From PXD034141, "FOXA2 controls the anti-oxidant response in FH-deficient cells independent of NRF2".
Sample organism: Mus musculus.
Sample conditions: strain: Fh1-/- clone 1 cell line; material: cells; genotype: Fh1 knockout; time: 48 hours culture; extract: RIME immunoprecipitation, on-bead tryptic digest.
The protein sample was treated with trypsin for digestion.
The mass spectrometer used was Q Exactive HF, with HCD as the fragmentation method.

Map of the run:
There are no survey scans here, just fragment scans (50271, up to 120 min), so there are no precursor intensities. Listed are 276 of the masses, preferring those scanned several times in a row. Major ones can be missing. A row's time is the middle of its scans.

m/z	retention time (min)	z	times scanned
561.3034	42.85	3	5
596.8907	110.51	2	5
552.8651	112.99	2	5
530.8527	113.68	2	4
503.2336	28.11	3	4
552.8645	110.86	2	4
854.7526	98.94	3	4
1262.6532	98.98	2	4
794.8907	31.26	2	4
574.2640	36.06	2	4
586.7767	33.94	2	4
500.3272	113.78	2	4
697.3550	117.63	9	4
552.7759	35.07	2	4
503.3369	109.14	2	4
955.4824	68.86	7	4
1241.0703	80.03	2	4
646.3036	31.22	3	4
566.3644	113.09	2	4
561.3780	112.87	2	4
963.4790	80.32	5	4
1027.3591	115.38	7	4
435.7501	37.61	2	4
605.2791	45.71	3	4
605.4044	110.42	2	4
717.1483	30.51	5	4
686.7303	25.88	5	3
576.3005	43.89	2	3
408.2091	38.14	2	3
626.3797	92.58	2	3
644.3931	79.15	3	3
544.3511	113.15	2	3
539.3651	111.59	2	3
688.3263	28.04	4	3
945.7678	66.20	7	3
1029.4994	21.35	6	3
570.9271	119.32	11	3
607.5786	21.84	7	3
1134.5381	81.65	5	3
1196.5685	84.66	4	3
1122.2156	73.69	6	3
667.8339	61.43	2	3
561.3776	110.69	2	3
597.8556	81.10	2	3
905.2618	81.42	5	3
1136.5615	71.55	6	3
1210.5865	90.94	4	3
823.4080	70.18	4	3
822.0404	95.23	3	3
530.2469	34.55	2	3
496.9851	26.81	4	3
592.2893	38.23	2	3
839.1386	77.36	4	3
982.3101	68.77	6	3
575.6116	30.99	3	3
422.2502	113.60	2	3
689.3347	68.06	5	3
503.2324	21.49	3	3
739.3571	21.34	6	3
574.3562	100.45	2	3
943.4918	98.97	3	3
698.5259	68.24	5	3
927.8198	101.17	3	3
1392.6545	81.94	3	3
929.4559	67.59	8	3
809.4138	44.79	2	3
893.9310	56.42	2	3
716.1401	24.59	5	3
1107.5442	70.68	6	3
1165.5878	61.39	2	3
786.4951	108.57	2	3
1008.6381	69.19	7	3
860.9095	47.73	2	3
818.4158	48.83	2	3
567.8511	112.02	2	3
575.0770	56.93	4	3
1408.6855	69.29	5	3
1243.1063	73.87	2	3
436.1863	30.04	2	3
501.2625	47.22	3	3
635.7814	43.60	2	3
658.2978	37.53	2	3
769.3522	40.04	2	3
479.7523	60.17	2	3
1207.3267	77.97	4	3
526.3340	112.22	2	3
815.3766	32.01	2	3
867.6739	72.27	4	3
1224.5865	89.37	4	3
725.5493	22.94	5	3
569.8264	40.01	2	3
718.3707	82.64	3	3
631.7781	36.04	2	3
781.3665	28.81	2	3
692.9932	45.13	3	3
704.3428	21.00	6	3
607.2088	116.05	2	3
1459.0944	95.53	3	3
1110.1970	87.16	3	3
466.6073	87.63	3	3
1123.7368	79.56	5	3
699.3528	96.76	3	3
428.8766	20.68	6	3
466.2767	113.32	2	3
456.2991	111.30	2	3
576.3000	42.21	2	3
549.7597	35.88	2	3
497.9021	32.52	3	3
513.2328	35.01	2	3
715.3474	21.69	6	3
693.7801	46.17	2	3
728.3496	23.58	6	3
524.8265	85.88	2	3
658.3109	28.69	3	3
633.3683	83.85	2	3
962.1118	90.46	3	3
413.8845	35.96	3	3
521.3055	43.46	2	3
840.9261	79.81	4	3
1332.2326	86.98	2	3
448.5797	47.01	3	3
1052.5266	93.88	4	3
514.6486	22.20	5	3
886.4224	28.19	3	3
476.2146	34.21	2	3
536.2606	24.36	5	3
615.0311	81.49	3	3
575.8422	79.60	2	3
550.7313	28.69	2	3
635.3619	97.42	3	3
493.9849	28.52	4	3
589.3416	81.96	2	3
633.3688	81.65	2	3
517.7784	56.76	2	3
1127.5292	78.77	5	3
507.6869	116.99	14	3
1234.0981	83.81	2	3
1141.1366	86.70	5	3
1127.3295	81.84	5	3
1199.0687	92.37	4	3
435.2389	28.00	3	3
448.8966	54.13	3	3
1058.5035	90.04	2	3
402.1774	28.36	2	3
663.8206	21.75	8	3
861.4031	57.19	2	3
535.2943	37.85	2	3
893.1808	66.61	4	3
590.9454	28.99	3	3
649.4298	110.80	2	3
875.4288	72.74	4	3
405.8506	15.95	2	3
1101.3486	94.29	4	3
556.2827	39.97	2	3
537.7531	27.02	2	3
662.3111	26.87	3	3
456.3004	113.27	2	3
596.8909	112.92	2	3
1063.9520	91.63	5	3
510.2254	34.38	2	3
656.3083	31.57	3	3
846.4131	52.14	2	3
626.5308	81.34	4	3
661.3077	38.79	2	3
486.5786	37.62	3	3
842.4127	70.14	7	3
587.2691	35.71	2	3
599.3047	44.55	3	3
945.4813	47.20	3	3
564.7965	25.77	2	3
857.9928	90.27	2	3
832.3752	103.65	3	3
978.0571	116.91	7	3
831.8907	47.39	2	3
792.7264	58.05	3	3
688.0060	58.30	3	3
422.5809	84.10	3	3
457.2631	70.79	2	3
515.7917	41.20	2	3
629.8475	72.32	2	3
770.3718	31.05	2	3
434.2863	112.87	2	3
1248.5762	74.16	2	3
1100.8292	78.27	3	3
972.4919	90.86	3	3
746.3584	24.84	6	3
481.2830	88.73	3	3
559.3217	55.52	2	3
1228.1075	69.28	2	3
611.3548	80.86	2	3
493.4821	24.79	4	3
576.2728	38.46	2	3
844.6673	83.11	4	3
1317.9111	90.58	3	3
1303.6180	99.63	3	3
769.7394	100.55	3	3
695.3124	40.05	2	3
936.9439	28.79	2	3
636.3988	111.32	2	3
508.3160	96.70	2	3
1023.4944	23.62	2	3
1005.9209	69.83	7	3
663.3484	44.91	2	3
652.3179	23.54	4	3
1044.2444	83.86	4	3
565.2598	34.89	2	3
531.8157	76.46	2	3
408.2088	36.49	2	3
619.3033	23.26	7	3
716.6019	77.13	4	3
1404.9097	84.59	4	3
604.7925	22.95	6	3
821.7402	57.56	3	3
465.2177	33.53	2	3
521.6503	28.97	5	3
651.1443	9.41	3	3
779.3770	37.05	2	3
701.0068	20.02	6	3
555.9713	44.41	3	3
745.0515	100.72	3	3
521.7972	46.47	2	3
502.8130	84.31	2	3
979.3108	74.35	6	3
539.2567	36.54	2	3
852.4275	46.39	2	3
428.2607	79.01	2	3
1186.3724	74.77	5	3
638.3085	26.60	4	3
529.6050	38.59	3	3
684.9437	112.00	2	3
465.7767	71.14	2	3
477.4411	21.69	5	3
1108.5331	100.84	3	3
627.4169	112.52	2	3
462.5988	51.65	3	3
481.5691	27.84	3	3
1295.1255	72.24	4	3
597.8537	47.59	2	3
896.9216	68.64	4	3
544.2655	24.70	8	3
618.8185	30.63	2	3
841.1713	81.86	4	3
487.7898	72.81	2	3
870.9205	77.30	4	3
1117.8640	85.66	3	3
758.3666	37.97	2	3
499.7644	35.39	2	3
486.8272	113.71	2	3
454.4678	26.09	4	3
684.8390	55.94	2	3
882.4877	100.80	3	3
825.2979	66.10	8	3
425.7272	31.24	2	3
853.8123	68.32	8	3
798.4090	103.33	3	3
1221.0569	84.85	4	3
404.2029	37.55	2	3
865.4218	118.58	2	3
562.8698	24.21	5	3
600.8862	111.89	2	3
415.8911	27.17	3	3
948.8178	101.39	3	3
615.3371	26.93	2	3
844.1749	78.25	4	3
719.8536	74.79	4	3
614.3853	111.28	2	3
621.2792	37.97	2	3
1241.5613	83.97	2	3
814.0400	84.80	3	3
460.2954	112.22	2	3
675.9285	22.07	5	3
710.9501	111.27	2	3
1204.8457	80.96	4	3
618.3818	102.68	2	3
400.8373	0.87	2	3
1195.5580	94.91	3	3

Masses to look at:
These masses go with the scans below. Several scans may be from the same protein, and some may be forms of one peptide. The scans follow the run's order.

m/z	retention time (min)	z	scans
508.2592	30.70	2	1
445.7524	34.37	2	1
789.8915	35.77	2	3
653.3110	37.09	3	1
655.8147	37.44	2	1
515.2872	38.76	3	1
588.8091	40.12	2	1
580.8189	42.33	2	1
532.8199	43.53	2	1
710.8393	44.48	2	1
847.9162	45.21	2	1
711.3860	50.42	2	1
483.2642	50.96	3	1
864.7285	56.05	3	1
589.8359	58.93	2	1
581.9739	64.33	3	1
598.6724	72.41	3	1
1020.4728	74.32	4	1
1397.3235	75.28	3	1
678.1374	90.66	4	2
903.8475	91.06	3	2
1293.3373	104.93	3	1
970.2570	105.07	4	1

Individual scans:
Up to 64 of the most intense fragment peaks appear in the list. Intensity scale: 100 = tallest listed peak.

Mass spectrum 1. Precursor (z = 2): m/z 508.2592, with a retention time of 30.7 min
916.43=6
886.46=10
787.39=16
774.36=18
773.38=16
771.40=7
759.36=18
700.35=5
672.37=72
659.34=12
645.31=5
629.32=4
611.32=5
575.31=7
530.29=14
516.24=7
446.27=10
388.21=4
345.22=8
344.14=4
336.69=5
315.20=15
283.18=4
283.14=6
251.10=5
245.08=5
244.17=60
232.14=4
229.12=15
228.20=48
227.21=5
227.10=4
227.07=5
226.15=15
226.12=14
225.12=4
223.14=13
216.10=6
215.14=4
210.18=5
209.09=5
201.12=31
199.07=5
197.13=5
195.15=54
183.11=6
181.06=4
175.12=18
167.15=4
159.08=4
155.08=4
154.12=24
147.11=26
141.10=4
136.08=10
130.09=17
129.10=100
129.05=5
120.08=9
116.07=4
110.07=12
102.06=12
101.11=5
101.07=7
Leading candidate: VEDPETGLR
Estimated probability: 0.99
From: Plectin (Plec, Q9QXS1)
Peak labels: y6 672.37, a2 201.12, y1 175.12, y7 787.39, b2 229.12, E immonium 102.06, y4 446.27, y3 345.22, y5 575.31, y8 916.43, y6++ 336.69, b3 344.14

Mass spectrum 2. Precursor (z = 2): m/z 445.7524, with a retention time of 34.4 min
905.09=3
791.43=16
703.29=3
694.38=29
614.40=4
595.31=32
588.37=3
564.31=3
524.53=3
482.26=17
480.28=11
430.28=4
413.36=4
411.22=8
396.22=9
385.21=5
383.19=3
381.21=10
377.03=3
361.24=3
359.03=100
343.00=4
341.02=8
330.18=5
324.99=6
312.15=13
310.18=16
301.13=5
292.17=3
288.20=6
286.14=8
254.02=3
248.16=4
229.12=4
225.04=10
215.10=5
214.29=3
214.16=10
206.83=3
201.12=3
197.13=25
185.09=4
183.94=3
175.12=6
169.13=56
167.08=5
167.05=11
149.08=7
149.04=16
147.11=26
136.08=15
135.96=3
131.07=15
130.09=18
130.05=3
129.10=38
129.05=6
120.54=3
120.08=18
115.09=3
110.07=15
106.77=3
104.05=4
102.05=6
Leading candidate: VPVDVAYK
Estimated probability: 0.99
From: Plectin (Plec, Q9QXS1)
Peak labels: a2 169.13, y1-H2O 129.10, y5 595.31, y6 694.38, y1 147.11, b2 197.13, y1-NH3 130.09, internal PVDVA 482.26, y2 310.18, y7 791.43, Y immonium 136.08, internal PVD 312.15, y4 480.28, y3 381.21, y7++ 396.22, internal DVA 286.14, b4 411.22, internal VDVA 385.21, y2-H2O 292.17

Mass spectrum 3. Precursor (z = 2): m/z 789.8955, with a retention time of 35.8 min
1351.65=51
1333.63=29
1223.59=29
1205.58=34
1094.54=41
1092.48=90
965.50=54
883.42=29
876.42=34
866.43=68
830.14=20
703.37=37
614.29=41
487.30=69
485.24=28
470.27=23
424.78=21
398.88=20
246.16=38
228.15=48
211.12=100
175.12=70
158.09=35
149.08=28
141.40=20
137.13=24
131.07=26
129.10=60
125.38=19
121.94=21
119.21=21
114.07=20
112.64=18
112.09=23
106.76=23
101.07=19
Leading candidate: ARQEEVYSELQAR
Estimated probability: 0.99
From: Plectin (Plec, Q9QXS1)
Peak labels: b2-NH3 211.12, b9 1092.48, y1 175.12, y4 487.30, y7 866.43, y8 965.50, y11 1351.65, b2 228.15, b5 614.29, y9 1094.54, y2 246.16, y6 703.37, y1-NH3 158.09, b7 876.42, b10 1205.58, b11 1333.63, y10 1223.59, b4 485.24, y4-NH3 470.27, R-NH3 immonium 112.09, Q immonium 101.07

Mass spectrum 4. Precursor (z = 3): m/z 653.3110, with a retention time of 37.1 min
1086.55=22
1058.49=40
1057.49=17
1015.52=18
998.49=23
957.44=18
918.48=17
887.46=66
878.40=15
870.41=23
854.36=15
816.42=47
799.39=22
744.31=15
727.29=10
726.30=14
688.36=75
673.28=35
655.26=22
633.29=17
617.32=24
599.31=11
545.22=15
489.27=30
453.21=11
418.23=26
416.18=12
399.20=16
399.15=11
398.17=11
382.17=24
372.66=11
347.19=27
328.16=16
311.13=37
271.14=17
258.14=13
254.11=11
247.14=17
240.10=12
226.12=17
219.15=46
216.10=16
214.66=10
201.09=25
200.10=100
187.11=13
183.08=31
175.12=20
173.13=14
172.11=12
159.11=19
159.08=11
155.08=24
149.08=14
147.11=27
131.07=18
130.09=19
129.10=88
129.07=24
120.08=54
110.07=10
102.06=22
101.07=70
Leading candidate: QSAEEQAQAQAQAQAAAEK
Estimated probability: 0.99
From: Plectin (Plec, Q9QXS1)
Peak labels: internal QA 200.10, y1-H2O 129.10, y7 688.36, a1 101.07, y9 887.46, y8 816.42, b6 673.28, internal AE-H2O 183.08, y5 489.27, y1 147.11, y3 347.19, y4 418.23, internal AE 201.09, y6 617.32, y10-NH3 998.49, y11 1086.55, b6-H2O 655.26, y8-NH3 799.39, E immonium 102.06, y1-NH3 130.09, y10 1015.52, internal AQA 271.14, internal QAQ 328.16, internal QAQA 399.20, b2 216.10, b5 545.22, b8-H2O 854.36, b7 744.31, b7-H2O 726.30, y2-H2O 258.14, b4 416.18, internal QA-CO 172.11, b4-NH3 399.15, b4-H2O 398.17, internal SA 159.08, b7-NH3 727.29

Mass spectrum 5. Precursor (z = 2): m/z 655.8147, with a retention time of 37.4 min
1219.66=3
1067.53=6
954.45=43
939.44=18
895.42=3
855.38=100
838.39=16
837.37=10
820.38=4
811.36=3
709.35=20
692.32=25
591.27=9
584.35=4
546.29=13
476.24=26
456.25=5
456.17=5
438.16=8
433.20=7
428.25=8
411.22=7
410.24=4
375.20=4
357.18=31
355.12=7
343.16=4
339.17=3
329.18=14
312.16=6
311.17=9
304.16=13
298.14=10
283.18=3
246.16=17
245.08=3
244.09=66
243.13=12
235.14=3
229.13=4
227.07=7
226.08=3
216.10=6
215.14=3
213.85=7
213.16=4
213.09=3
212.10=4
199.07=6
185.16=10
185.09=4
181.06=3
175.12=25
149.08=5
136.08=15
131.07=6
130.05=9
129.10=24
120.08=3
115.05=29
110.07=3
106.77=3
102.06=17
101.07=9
Leading candidate: GGELVYTDTEAR
Estimated probability: 0.99
From: Plectin (Plec, Q9QXS1)
Peak labels: y7 855.38, b3 244.09, y8 954.45, b4 357.18, b2 115.05, y4 476.24, y1 175.12, y6 692.32, y2 246.16, E immonium 102.06, Y immonium 136.08, a4 329.18, internal EL 243.13, y7-H2O 837.37, internal LV-CO 185.16, y5 591.27, a5 428.25, y9 1067.53, a3 216.10, b5 456.25, y3 375.20, y2-NH3 229.13, internal LV 213.16, b4-H2O 339.17, b3-H2O 226.08, internal EL-CO 215.14
Apparently also in the isolation window: EDQTEYLEER (2+), giving b2 245.08, y2 304.16, y3 433.20, y4 546.29, y5 709.35, y6 838.39, y7 939.44

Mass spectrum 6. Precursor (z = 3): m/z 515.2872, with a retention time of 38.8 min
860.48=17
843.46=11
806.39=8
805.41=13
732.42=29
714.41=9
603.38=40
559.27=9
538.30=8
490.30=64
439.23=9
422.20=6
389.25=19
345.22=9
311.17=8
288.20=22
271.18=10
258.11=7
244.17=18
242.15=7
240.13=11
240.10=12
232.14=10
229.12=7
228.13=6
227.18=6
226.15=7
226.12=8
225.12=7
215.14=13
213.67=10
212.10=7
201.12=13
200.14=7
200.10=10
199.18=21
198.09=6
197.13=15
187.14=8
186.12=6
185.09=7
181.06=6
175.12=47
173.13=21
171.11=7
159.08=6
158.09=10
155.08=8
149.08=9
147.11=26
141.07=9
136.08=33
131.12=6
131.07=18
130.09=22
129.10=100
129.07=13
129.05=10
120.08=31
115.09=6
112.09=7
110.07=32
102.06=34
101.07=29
Leading candidate: QKAQVEQELTTLR
Estimated probability: 0.99
From: Plectin (Plec, Q9QXS1)
Peak labels: y4 490.30, y1 175.12, y5 603.38, E immonium 102.06, b2-H2O++ 120.08, y6 732.42, a1 101.07, y2 288.20, y3 389.25, y7 860.48, y7-NH3 843.46, b2-NH3 240.13, y1-NH3 158.09, y2-NH3 271.18, b4-NH3 439.23, y6-H2O 714.41, b5-NH3 538.30, b3-NH3 311.17, R-NH3 immonium 112.09, y3-H2O++ 186.12

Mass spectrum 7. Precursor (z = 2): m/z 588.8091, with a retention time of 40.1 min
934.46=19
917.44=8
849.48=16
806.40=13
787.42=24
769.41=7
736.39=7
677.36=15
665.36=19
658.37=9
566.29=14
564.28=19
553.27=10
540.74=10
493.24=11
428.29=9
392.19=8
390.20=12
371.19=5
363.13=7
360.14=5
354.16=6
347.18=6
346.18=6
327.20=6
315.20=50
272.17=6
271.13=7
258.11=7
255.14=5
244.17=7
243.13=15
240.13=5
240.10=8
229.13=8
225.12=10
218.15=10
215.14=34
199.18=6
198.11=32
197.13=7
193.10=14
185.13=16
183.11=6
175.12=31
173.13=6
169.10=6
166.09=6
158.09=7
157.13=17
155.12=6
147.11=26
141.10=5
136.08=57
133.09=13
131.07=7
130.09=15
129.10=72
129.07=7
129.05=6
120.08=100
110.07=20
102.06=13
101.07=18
Leading candidate: FK[+114.0317]ETELPAK
Estimated probability: 0.90
From: Plectin (Plec, Q9QXS1)
Peak labels: F immonium 120.08, y1-H2O 129.10, y3 315.20, y1 147.11, y7 787.42, y1-NH3 130.09, E immonium 102.06, b2 390.20, y2 218.15, y6 658.37, y4 428.29, y7-H2O 769.41, internal ETE 360.14

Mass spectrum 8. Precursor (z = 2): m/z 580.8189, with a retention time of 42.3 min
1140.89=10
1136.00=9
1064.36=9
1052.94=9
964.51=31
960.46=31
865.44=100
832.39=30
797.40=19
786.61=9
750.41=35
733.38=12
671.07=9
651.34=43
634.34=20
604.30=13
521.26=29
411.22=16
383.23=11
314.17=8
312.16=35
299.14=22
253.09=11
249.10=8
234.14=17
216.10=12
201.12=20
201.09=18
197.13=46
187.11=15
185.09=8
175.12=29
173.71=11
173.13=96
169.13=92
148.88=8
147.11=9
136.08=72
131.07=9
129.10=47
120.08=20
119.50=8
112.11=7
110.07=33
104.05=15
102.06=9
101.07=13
Relative to scan 2, this peptide measures about 270.13 Da heavier. Recurring here: that scan's b2 and b4. Moved by the same mass: scan 2's y3 to 651.34 (y4 here), y4 to 750.41 (y5 here), y5 to 865.44 (y6 here), y6 to 964.51 (y7 here).
Leading candidate: VPVDVAYK[+114.0317]R
Estimated probability: 0.90
From: Plectin (Plec, Q9QXS1)
Peak labels: y6 865.44, a2 169.13, Y immonium 136.08, b2 197.13, y4 651.34, y5 750.41, internal PVD 312.16, y7 964.51, y1 175.12, b4 411.22, a4 383.23, internal VDV 314.17

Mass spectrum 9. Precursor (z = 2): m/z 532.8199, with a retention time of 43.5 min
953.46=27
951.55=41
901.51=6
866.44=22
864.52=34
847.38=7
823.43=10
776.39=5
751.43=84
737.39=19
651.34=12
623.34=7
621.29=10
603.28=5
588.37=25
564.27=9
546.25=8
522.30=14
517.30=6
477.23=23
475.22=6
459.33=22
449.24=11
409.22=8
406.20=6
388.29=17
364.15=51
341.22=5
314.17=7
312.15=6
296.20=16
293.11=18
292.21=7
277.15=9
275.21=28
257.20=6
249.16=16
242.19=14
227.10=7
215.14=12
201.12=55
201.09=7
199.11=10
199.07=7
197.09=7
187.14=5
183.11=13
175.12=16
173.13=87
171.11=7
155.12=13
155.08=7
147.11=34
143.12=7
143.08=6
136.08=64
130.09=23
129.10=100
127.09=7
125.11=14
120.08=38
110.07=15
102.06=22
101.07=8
Leading candidate: LSIYEALKK
Estimated probability: 0.99
From: Plectin (Plec, Q9QXS1)
Peak labels: y1-H2O 129.10, a2 173.13, y6 751.43, Y immonium 136.08, b2 201.12, internal YEA 364.15, y8 951.55, y1 147.11, y7 864.52, y2 275.21, y5 588.37, internal IYEA 477.23, y1-NH3 130.09, E immonium 102.06, y4 459.33, internal YE 293.11, y3 388.29, b3-H2O 296.20, internal IY-CO 249.16, internal LK 242.19, b2-H2O 183.11, internal IY 277.15, internal EAL 314.17, internal EA 201.09, y2-H2O 257.20, b8-NH3 901.51, internal IYE 406.20
Apparently also in the isolation window: LSESQLSFR (2+), giving y1 175.12, y3 409.22, y4 522.30, y6 737.39, y7 866.44, y8 953.46

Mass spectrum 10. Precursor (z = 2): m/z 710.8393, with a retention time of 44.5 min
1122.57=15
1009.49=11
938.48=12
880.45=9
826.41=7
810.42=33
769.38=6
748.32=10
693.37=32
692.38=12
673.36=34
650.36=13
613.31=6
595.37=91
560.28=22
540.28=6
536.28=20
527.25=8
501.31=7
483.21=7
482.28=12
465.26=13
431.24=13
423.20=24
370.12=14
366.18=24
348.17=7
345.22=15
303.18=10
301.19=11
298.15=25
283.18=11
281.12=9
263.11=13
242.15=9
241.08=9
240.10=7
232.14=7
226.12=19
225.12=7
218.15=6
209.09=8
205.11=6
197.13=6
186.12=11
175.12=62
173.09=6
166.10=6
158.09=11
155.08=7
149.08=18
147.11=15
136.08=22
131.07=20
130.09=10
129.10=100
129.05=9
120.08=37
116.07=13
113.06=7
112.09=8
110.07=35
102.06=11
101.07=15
Leading candidate: [-17.0265]-QEELQHLEQQR
Estimated probability: 0.90
From: Plectin (Plec, Q9QXS1)
Peak labels: y1 175.12, H immonium 110.07, y5 673.36, y6 810.42, y4 560.28, Q immonium 101.07, b3 370.12, y3 431.24, y7 938.48, y1-NH3 158.09, E immonium 102.06, y2 303.18, b6 748.32, b2 241.08, R-NH3 immonium 112.09, b4 483.21

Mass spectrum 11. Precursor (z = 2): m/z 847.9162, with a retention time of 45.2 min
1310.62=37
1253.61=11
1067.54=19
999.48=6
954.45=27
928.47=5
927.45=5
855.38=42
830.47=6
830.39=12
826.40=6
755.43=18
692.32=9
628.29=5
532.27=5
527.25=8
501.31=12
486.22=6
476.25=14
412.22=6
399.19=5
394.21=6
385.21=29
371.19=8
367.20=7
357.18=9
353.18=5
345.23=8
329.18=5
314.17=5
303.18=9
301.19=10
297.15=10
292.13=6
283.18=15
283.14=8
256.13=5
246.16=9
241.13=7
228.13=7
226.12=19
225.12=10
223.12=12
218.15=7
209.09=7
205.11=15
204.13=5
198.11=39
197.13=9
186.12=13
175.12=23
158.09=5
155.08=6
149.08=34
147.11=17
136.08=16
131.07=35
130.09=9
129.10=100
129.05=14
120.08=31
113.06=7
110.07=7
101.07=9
Compared with scan 5, this peptide measures about 384.20 Da heavier. Shared peaks include that scan's y1, y2, y4, y6, y7, y8 and y9. Shifted by that mass: that scan's b3 to 628.29 (b6 here).
Leading candidate: AAK[+114.0317]GGELVYTDTEAR
Estimated probability: 0.90
From: Plectin (Plec, Q9QXS1)
Peak labels: y7 855.38, y12 1310.62, b3 385.21, y8 954.45, y1 175.12, y9 1067.54, Y immonium 136.08, y4 476.25, y11 1253.61, y2 246.16, y6 692.32, internal K[+114.0317]GG 357.18, b7++ 371.19, b3-H2O 367.20, internal K[+114.0317]GGE 486.22, y1-NH3 158.09, b6 628.29

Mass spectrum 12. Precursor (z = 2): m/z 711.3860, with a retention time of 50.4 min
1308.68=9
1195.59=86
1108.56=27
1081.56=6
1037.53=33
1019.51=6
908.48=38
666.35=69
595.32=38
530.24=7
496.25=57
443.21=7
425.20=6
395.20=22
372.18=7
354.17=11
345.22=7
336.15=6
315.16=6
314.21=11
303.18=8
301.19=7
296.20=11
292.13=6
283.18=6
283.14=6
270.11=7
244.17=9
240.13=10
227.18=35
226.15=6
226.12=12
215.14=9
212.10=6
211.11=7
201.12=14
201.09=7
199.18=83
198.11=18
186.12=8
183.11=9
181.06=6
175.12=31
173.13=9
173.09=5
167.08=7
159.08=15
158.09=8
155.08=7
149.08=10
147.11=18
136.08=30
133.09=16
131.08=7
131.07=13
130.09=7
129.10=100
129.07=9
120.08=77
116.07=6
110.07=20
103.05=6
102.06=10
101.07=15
Leading candidate: LLSAEK[+114.0317]AVTGYR
Estimated probability: 0.90
From: Plectin (Plec, Q9QXS1)
Peak labels: y10 1195.59, a2 199.18, y6 666.35, y4 496.25, y5 595.32, y7 908.48, b2 227.18, y8 1037.53, y1 175.12, Y immonium 136.08, y9 1108.56, y3 395.20, internal SA 159.08, internal LS 201.12, internal EK[+114.0317]-H2O 354.17, b3-H2O 296.20, b3 314.21, E immonium 102.06, y11 1308.68, internal LS-CO 173.13, internal LS-H2O 183.11, y1-NH3 158.09, internal AE 201.09, internal AEK[+114.0317] 443.21, internal SA-CO 131.08, internal SAEK[+114.0317] 530.24, internal EK[+114.0317] 372.18, y8-H2O 1019.51, internal AEK[+114.0317]-H2O 425.20, internal AE-CO 173.09

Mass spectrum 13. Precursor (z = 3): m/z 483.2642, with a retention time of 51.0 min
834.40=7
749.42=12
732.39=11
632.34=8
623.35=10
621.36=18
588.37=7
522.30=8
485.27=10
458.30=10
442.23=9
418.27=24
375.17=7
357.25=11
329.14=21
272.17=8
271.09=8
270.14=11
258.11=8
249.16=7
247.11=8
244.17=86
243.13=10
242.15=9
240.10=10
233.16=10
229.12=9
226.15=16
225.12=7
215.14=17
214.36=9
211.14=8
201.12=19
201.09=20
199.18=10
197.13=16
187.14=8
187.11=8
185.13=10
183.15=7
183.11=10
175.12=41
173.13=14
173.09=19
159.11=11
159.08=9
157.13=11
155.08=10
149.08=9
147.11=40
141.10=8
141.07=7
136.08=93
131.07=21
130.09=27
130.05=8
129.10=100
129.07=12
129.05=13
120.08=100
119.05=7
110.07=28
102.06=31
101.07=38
Leading candidate: AEQLASVQYTLPK
Estimated probability: 0.99
From: Tight junction protein 1 (Tjp1, P39447)
Peak labels: y1-H2O 129.10, Y immonium 136.08, y2 244.17, y1 147.11, Q immonium 101.07, E immonium 102.06, y1-NH3 130.09, b3 329.14, b2 201.09, a2 173.09, y5 621.36, y2-H2O 226.15, y6 749.42, y3 357.25, y6-NH3 732.39, y4 458.30, b4 442.23

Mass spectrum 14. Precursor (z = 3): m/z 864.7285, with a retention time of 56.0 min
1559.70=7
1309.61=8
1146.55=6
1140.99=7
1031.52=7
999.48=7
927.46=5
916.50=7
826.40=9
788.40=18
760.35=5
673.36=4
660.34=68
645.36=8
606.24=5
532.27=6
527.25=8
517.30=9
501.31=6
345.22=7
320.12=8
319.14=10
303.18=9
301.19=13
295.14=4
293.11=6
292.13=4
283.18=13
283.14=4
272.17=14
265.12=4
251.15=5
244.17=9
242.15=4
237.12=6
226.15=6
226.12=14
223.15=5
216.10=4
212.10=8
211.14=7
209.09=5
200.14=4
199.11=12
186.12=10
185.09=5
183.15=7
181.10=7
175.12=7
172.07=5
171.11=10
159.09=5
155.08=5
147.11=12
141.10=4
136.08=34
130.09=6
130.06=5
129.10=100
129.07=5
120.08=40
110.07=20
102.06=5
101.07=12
Leading candidate: IPTYEDQWSYYDDKQPYQPR
Estimated probability: 0.99
From: Tight junction protein 1 (Tjp1, P39447)
Peak labels: y5 660.34, Y immonium 136.08, y6 788.40, y2 272.17, Q immonium 101.07, y10 1309.61, b2 211.14, y7 916.50, y1 175.12, y12 1559.70, y8 1031.52, a2 183.15, y17++ 1140.99, y9 1146.55, W immonium 159.09, internal PTYED 606.24, E immonium 102.06

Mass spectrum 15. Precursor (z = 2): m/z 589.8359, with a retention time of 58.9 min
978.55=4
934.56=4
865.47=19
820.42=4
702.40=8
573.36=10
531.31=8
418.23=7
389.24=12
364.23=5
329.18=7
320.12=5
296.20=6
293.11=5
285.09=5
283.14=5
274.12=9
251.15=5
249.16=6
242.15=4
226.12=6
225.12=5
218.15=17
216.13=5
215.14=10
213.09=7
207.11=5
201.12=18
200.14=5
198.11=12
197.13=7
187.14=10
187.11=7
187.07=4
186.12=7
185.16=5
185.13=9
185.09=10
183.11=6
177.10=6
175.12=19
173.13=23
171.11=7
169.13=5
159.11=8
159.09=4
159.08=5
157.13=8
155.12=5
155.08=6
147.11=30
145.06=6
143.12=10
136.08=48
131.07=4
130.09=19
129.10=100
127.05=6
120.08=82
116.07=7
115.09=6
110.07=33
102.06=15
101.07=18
Compared with scan 9, the neutral mass is about 114.03 Da heavier. The peaks in common include scan 9's b2 and y1. Moved by the same mass: scan 9's y2 to 389.24, y4 to 573.36, y5 to 702.40, y6 to 865.47, y7 to 978.55.
Leading candidate: LSIYEALK[+114.0317]K
Estimated probability: 0.90
From: Plectin (Plec, Q9QXS1)
Peak labels: y1-H2O 129.10, Y immonium 136.08, y1 147.11, a2 173.13, y6 865.47, y1-NH3 130.09, b2 201.12, E immonium 102.06, y2 389.24, y4 573.36, y5 702.40, b3-H2O 296.20, b2-H2O 183.11, y7 978.55

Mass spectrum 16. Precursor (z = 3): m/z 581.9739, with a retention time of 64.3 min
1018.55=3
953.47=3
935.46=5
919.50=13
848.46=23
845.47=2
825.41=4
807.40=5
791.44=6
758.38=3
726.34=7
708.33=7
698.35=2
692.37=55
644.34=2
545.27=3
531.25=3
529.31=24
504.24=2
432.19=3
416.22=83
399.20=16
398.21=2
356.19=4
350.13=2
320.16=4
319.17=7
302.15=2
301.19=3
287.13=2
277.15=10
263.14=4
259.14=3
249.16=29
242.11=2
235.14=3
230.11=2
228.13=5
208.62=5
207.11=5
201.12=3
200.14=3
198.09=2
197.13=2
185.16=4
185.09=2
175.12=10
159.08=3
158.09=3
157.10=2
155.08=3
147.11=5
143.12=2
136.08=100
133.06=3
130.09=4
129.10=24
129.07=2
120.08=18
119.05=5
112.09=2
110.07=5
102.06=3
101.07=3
Leading candidate: YLYGTGAVAGVYLPGSR
Estimated probability: 0.99
From: Plectin (Plec, Q9QXS1)
Peak labels: Y immonium 136.08, y4 416.22, y6 692.37, a2 249.16, y5 529.31, internal GV-CO 129.10, y8 848.46, y4-NH3 399.20, y9 919.50, y1 175.12, b2 277.15, b7-H2O 708.33, y3 319.17, b7 726.34, y7 791.44, internal GAV 228.13, y4++ 208.62, b10-H2O 935.46, b8-H2O 807.40, b8 825.41, internal GVY 320.16, internal VY 263.14, internal PG 155.08, b10 953.47, internal GA-CO 101.07, y1-NH3 158.09, internal GT 159.08, internal VY-CO 235.14, y4-H2O 398.21, internal GTGA 287.13, a7 698.35, internal PGS 242.11, internal GV 157.10, internal GA 129.07, y3-NH3 302.15, R-NH3 immonium 112.09, y14-NH3++ 644.34, internal TGA 230.11

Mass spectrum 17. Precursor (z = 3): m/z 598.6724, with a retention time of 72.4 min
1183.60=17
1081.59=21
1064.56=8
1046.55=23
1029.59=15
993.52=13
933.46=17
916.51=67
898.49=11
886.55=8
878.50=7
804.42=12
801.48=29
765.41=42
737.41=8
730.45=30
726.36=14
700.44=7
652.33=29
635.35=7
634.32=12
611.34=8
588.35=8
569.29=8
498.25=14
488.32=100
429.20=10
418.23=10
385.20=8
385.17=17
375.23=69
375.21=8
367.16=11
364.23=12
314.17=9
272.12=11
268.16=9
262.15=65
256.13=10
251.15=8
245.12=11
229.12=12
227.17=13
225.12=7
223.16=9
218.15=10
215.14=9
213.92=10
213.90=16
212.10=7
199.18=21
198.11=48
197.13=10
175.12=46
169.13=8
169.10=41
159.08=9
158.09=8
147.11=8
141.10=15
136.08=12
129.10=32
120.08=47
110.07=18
Leading candidate: APVPASELLDAK[+114.0317]ILSR
Estimated probability: 0.90
From: Plectin (Plec, Q9QXS1)
Peak labels: y4 488.32, y3 375.23, y7 916.51, y2 262.15, y1 175.12, b8 765.41, b2 169.10, y5 730.45, b7 652.33, y6 801.48, b11-H2O 1046.55, internal LL-CO 199.18, internal PASE 385.17, y8 1029.59, a2 141.10, internal PASEL 498.25, internal LL 227.17, b10 993.52, internal LD 229.12, b7-H2O 634.32, y7-H2O 898.49, y2-NH3 245.12, internal PV 197.13, internal DAK[+114.0317] 429.20, internal PAS 256.13, internal AS 159.08, internal AK[+114.0317] 314.17, b3 268.16, y1-NH3 158.09, internal PV-CO 169.13, internal PASELL 611.34, a8 737.41, b11 1064.56, b9 878.50

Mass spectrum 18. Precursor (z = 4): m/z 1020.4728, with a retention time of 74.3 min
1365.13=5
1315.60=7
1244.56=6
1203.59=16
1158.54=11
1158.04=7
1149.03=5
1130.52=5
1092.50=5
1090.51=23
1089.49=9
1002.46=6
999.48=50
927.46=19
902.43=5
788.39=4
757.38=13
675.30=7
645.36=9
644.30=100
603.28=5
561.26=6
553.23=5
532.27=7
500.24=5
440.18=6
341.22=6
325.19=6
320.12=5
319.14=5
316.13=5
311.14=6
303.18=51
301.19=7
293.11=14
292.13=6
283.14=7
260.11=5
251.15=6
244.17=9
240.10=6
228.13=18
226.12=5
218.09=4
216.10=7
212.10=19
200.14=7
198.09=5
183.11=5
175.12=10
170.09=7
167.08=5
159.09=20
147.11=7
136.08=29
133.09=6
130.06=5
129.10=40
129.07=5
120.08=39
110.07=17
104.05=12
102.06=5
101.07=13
Leading candidate: RAFEETQIDIPGGGSHGGSSMSLWEVMQSNMIPEDQR via the M+2 peak
Estimated probability: 0.85
From: Plectin (Plec, Q9QXS1)
Peak labels: y5 644.30, y2 303.18, F immonium 120.08, b9 1090.51, W immonium 159.09, internal PGG 212.10, H immonium 110.07, b10 1203.59, Q immonium 101.07, y6 757.38, M immonium 104.05, b23++ isotope 1158.54, y1 175.12, y9 1089.49, internal QS 216.10, b25++ 1315.60, b23++ 1158.04, internal IPGG 325.19, y8 1002.46, b23-H2O++ 1149.03, internal MQ 260.11, b26++ 1365.13, internal WE 316.13, E immonium 102.06, internal QS-H2O 198.09

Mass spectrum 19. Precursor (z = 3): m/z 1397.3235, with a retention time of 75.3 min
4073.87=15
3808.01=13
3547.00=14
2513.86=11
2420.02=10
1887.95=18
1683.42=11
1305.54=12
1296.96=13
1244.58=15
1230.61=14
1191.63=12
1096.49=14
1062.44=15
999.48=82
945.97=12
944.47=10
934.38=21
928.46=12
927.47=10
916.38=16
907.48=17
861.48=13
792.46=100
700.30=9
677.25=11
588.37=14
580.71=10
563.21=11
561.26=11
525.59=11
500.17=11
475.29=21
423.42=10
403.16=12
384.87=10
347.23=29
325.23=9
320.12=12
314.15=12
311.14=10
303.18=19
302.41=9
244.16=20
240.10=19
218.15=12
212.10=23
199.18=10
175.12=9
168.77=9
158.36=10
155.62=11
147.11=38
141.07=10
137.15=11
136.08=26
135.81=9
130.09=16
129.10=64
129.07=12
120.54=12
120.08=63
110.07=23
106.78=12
Leading candidate: no peptide assigned

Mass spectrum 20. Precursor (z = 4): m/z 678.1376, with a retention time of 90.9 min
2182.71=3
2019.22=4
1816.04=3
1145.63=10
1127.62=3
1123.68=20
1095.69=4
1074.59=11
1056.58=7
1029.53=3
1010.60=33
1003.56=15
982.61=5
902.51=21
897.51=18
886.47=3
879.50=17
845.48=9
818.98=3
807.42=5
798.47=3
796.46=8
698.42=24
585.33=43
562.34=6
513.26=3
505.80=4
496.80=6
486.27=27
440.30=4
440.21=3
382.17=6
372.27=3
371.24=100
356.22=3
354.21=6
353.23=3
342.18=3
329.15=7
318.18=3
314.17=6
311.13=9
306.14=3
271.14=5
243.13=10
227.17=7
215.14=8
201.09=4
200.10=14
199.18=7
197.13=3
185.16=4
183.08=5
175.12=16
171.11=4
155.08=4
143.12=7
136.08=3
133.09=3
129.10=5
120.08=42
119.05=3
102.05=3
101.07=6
Leading candidate: GLLRPSTATLLLEAQAATGFLVDPVR
Estimated probability: 0.99
From: Plectin (Plec, Q9QXS1)
Peak labels: y3 371.24, y5 585.33, F immonium 120.08, b10 1010.60, y4 486.27, y6 698.42, y8 902.51, b11 1123.68, b9 897.51, b9-H2O 879.50, y1 175.12, y9 1003.56, internal AQ 200.10, y10 1074.59, internal LE 243.13, y11 1145.63, y7 845.48, internal EAQ-H2O 311.13, b8 796.46, internal TL 215.14, internal LL 227.17, internal LL-CO 199.18, y10-H2O 1056.58, a2 143.12, internal EAQ 329.15, b10-H2O++ 496.80, internal LEA 314.17, y3-NH3 354.21, Q immonium 101.07, b11++ 562.34, a10 982.61, internal EA-H2O 183.08, internal AQA 271.14, b4 440.30, internal EA 201.09, a11 1095.69, b10++ 505.80, b2 171.11, internal AQAA 342.18, internal GFL 318.18, internal LLE 356.22, internal PV 197.13, E immonium 102.05, y11-H2O 1127.62, y3-H2O 353.23, internal TGF 306.14

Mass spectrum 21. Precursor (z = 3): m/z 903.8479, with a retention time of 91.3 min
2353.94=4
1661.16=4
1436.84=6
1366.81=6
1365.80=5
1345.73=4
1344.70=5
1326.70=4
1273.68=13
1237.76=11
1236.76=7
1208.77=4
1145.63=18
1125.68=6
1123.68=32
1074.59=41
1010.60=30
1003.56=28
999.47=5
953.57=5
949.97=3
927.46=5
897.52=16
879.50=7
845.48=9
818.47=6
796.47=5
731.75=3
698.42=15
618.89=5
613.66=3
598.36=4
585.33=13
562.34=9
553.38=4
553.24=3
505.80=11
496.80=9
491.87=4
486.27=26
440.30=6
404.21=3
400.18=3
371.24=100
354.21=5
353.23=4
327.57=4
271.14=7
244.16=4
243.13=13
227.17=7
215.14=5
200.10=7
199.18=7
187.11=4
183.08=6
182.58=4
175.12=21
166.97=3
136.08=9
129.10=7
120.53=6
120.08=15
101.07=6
The same neutral mass as scan 20, in a different charge state and at about the same time. The peaks in common include that scan's y3, y4, y5, y6, y7, y9, y10 and y11.
Leading candidate: GLLRPSTATLLLEAQAATGFLVDPVR
Estimated probability: 0.99
From: Plectin (Plec, Q9QXS1)
Peak labels: y3 371.24, y10 1074.59, b11 1123.68, b10 1010.60, y9 1003.56, y4 486.27, y1 175.12, y11 1145.63, b9 897.52, F immonium 120.08, y6 698.42, y5 585.33, y12 1273.68, internal LE 243.13, b12 isotope 1237.76, b10++ 505.80, b11++ 562.34, b10-H2O++ 496.80, y7 845.48, internal LL 227.17, internal LL-CO 199.18, b12 1236.76, internal AQ 200.10, b9-H2O 879.50, internal AQA 271.14, Q immonium 101.07, b13 isotope 1366.81, b16++ 818.47, b14 1436.84, b4 440.30, y3-NH3 354.21, y13 1344.70, internal TL 215.14, b12++ 618.89, b8 796.47, b13 1365.80, y13-H2O 1326.70, a12 1208.77, y3-H2O 353.23, internal EAQA 400.18

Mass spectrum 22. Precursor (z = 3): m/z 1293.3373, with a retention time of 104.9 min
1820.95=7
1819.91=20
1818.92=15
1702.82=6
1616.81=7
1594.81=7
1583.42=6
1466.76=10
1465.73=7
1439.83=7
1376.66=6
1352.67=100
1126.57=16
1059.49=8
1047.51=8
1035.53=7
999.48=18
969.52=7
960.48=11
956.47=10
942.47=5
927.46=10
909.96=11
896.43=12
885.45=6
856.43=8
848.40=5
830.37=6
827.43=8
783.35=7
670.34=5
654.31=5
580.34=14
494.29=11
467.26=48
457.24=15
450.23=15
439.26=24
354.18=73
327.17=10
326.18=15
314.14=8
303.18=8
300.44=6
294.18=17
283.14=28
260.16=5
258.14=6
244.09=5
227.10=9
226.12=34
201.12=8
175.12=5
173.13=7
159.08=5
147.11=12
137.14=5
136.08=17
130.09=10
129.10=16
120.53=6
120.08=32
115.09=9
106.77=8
Leading candidate: GIFNSN[+0.9840]GGVLSSIETGVSIIIPQGAIPEGIEQEIYFK
Estimated probability: 0.75
Runners-up: GIFN[+0.9840]SNGGVLSSIETGVSIIIPQGAIPEGIEQEIYFK (prob. 0.15)
The site of the modification is ambiguous.
From: Tight junction protein 1 (Tjp1, P39447)
Peak labels for the leading candidate: y11 1352.67, internal PQGA 354.18, internal PQGAI 467.26, F immonium 120.08, internal PQG 283.14, y16 isotope 1819.91, Y immonium 136.08, y2 294.18, y9 1126.57, y1-H2O 129.10, y16 1818.92, y3 457.24, y1 147.11, b10 960.48, y16++ 909.96, y1-NH3 130.09, y7 956.47, b11 1047.51, y6 827.43, b9-NH3 830.37, b18-H2O 1702.82, b14 1376.66, internal TGV 258.14, internal PEGIEQ 654.31, b10-H2O 942.47

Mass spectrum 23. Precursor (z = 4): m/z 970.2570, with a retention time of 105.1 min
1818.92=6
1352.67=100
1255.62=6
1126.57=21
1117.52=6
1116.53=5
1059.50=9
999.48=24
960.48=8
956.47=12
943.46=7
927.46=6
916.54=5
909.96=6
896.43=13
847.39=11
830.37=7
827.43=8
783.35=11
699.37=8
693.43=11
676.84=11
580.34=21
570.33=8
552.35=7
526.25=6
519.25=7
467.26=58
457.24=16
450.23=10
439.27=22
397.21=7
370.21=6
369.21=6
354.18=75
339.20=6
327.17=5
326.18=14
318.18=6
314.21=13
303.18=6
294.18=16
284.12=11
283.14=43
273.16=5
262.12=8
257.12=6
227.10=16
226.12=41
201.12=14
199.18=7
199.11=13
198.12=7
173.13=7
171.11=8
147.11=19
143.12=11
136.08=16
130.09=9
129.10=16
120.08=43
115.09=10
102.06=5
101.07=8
Leading candidate: GIFNSN[+0.9840]GGVLSSIETGVSIIIPQGAIPEGIEQEIYFK
Estimated probability: 0.85
From: Tight junction protein 1 (Tjp1, P39447)
Peak labels: y11 1352.67, internal PQGA 354.18, internal PQGAI 467.26, internal PQG 283.14, F immonium 120.08, internal PQ 226.12, y9 1126.57, y1 147.11, y3 457.24, y2 294.18, y1-H2O 129.10, internal PE 227.10, Y immonium 136.08, internal LS 201.12, internal SII 314.21, internal PE-CO 199.11, y7 956.47, y11++ 676.84, a2 143.12, internal PEG 284.12, b9 847.39, y1-NH3 130.09, Q immonium 101.07, y4 570.33, b2 171.11, y6 827.43, internal FN 262.12, y5 699.37, b10 960.48, internal LS-CO 173.13, b5 519.25, b9-NH3 830.37, internal PQ-CO 198.12, b10-NH3 943.46, internal IPEG 397.21, y16 1818.92, internal QGAI 370.21, internal PEGIE 526.25, b12-H2O isotope 1117.52, b3 318.18, y10 1255.62, y16++ 909.96, internal IPQ 339.20, internal QGA 257.12, E immonium 102.06, b12-H2O 1116.53

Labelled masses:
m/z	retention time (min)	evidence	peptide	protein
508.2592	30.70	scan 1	VEDPETGLR	Plec
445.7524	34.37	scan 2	VPVDVAYK	Plec
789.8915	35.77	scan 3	ARQEEVYSELQAR	Plec
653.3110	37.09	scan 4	QSAEEQAQAQAQAQAAAEK	Plec
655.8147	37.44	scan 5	GGELVYTDTEAR	Plec
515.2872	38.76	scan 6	QKAQVEQELTTLR	Plec
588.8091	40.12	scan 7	FK[+114.0317]ETELPAK	Plec
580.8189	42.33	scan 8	VPVDVAYK[+114.0317]R	Plec
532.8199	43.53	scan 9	LSIYEALKK	Plec
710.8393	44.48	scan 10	[-17.0265]-QEELQHLEQQR	Plec
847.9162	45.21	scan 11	AAK[+114.0317]GGELVYTDTEAR	Plec
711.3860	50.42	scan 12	LLSAEK[+114.0317]AVTGYR	Plec
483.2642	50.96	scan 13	AEQLASVQYTLPK	Tjp1
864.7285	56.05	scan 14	IPTYEDQWSYYDDKQPYQPR	Tjp1
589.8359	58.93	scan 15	LSIYEALK[+114.0317]K	Plec
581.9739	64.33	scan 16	YLYGTGAVAGVYLPGSR	Plec
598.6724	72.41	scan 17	APVPASELLDAK[+114.0317]ILSR	Plec
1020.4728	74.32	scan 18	RAFEETQIDIPGGGSHGGSSMSLWEVMQSNMIPEDQR via the M+2 peak	Plec
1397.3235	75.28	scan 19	not assigned	-
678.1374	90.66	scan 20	GLLRPSTATLLLEAQAATGFLVDPVR	Plec
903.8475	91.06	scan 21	GLLRPSTATLLLEAQAATGFLVDPVR	Plec
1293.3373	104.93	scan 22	GIFNSN[+0.9840]GGVLSSIETGVSIIIPQGAIPEGIEQEIYFK (site uncertain)	Tjp1
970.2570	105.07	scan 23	GIFNSN[+0.9840]GGVLSSIETGVSIIIPQGAIPEGIEQEIYFK	Tjp1

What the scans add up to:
- Scans 1, 2, 3, 4, 5, 6, 7, 8, 9, 10, 11, 12, 15, 16, 17, 18, 20 and 21: 16 peptides of Plectin (Plec, Q9QXS1). These scans cover residues 472-480, 2264-2282, 2325-2337, 2715-2725, 2968-2976, 3016-3024, 3032-3046, 3182-3190, 3239-3250, 3363-3375, 3454-3469, 3522-3547, 3709-3745 and 3829-3845 of its 4691 residues.
- Scans 13, 14, 22 and 23: 3 peptides of Tight junction protein 1 (Tjp1, P39447). These scans cover residues 580-592, 1084-1103 and 1635-1671 of its 1745 residues.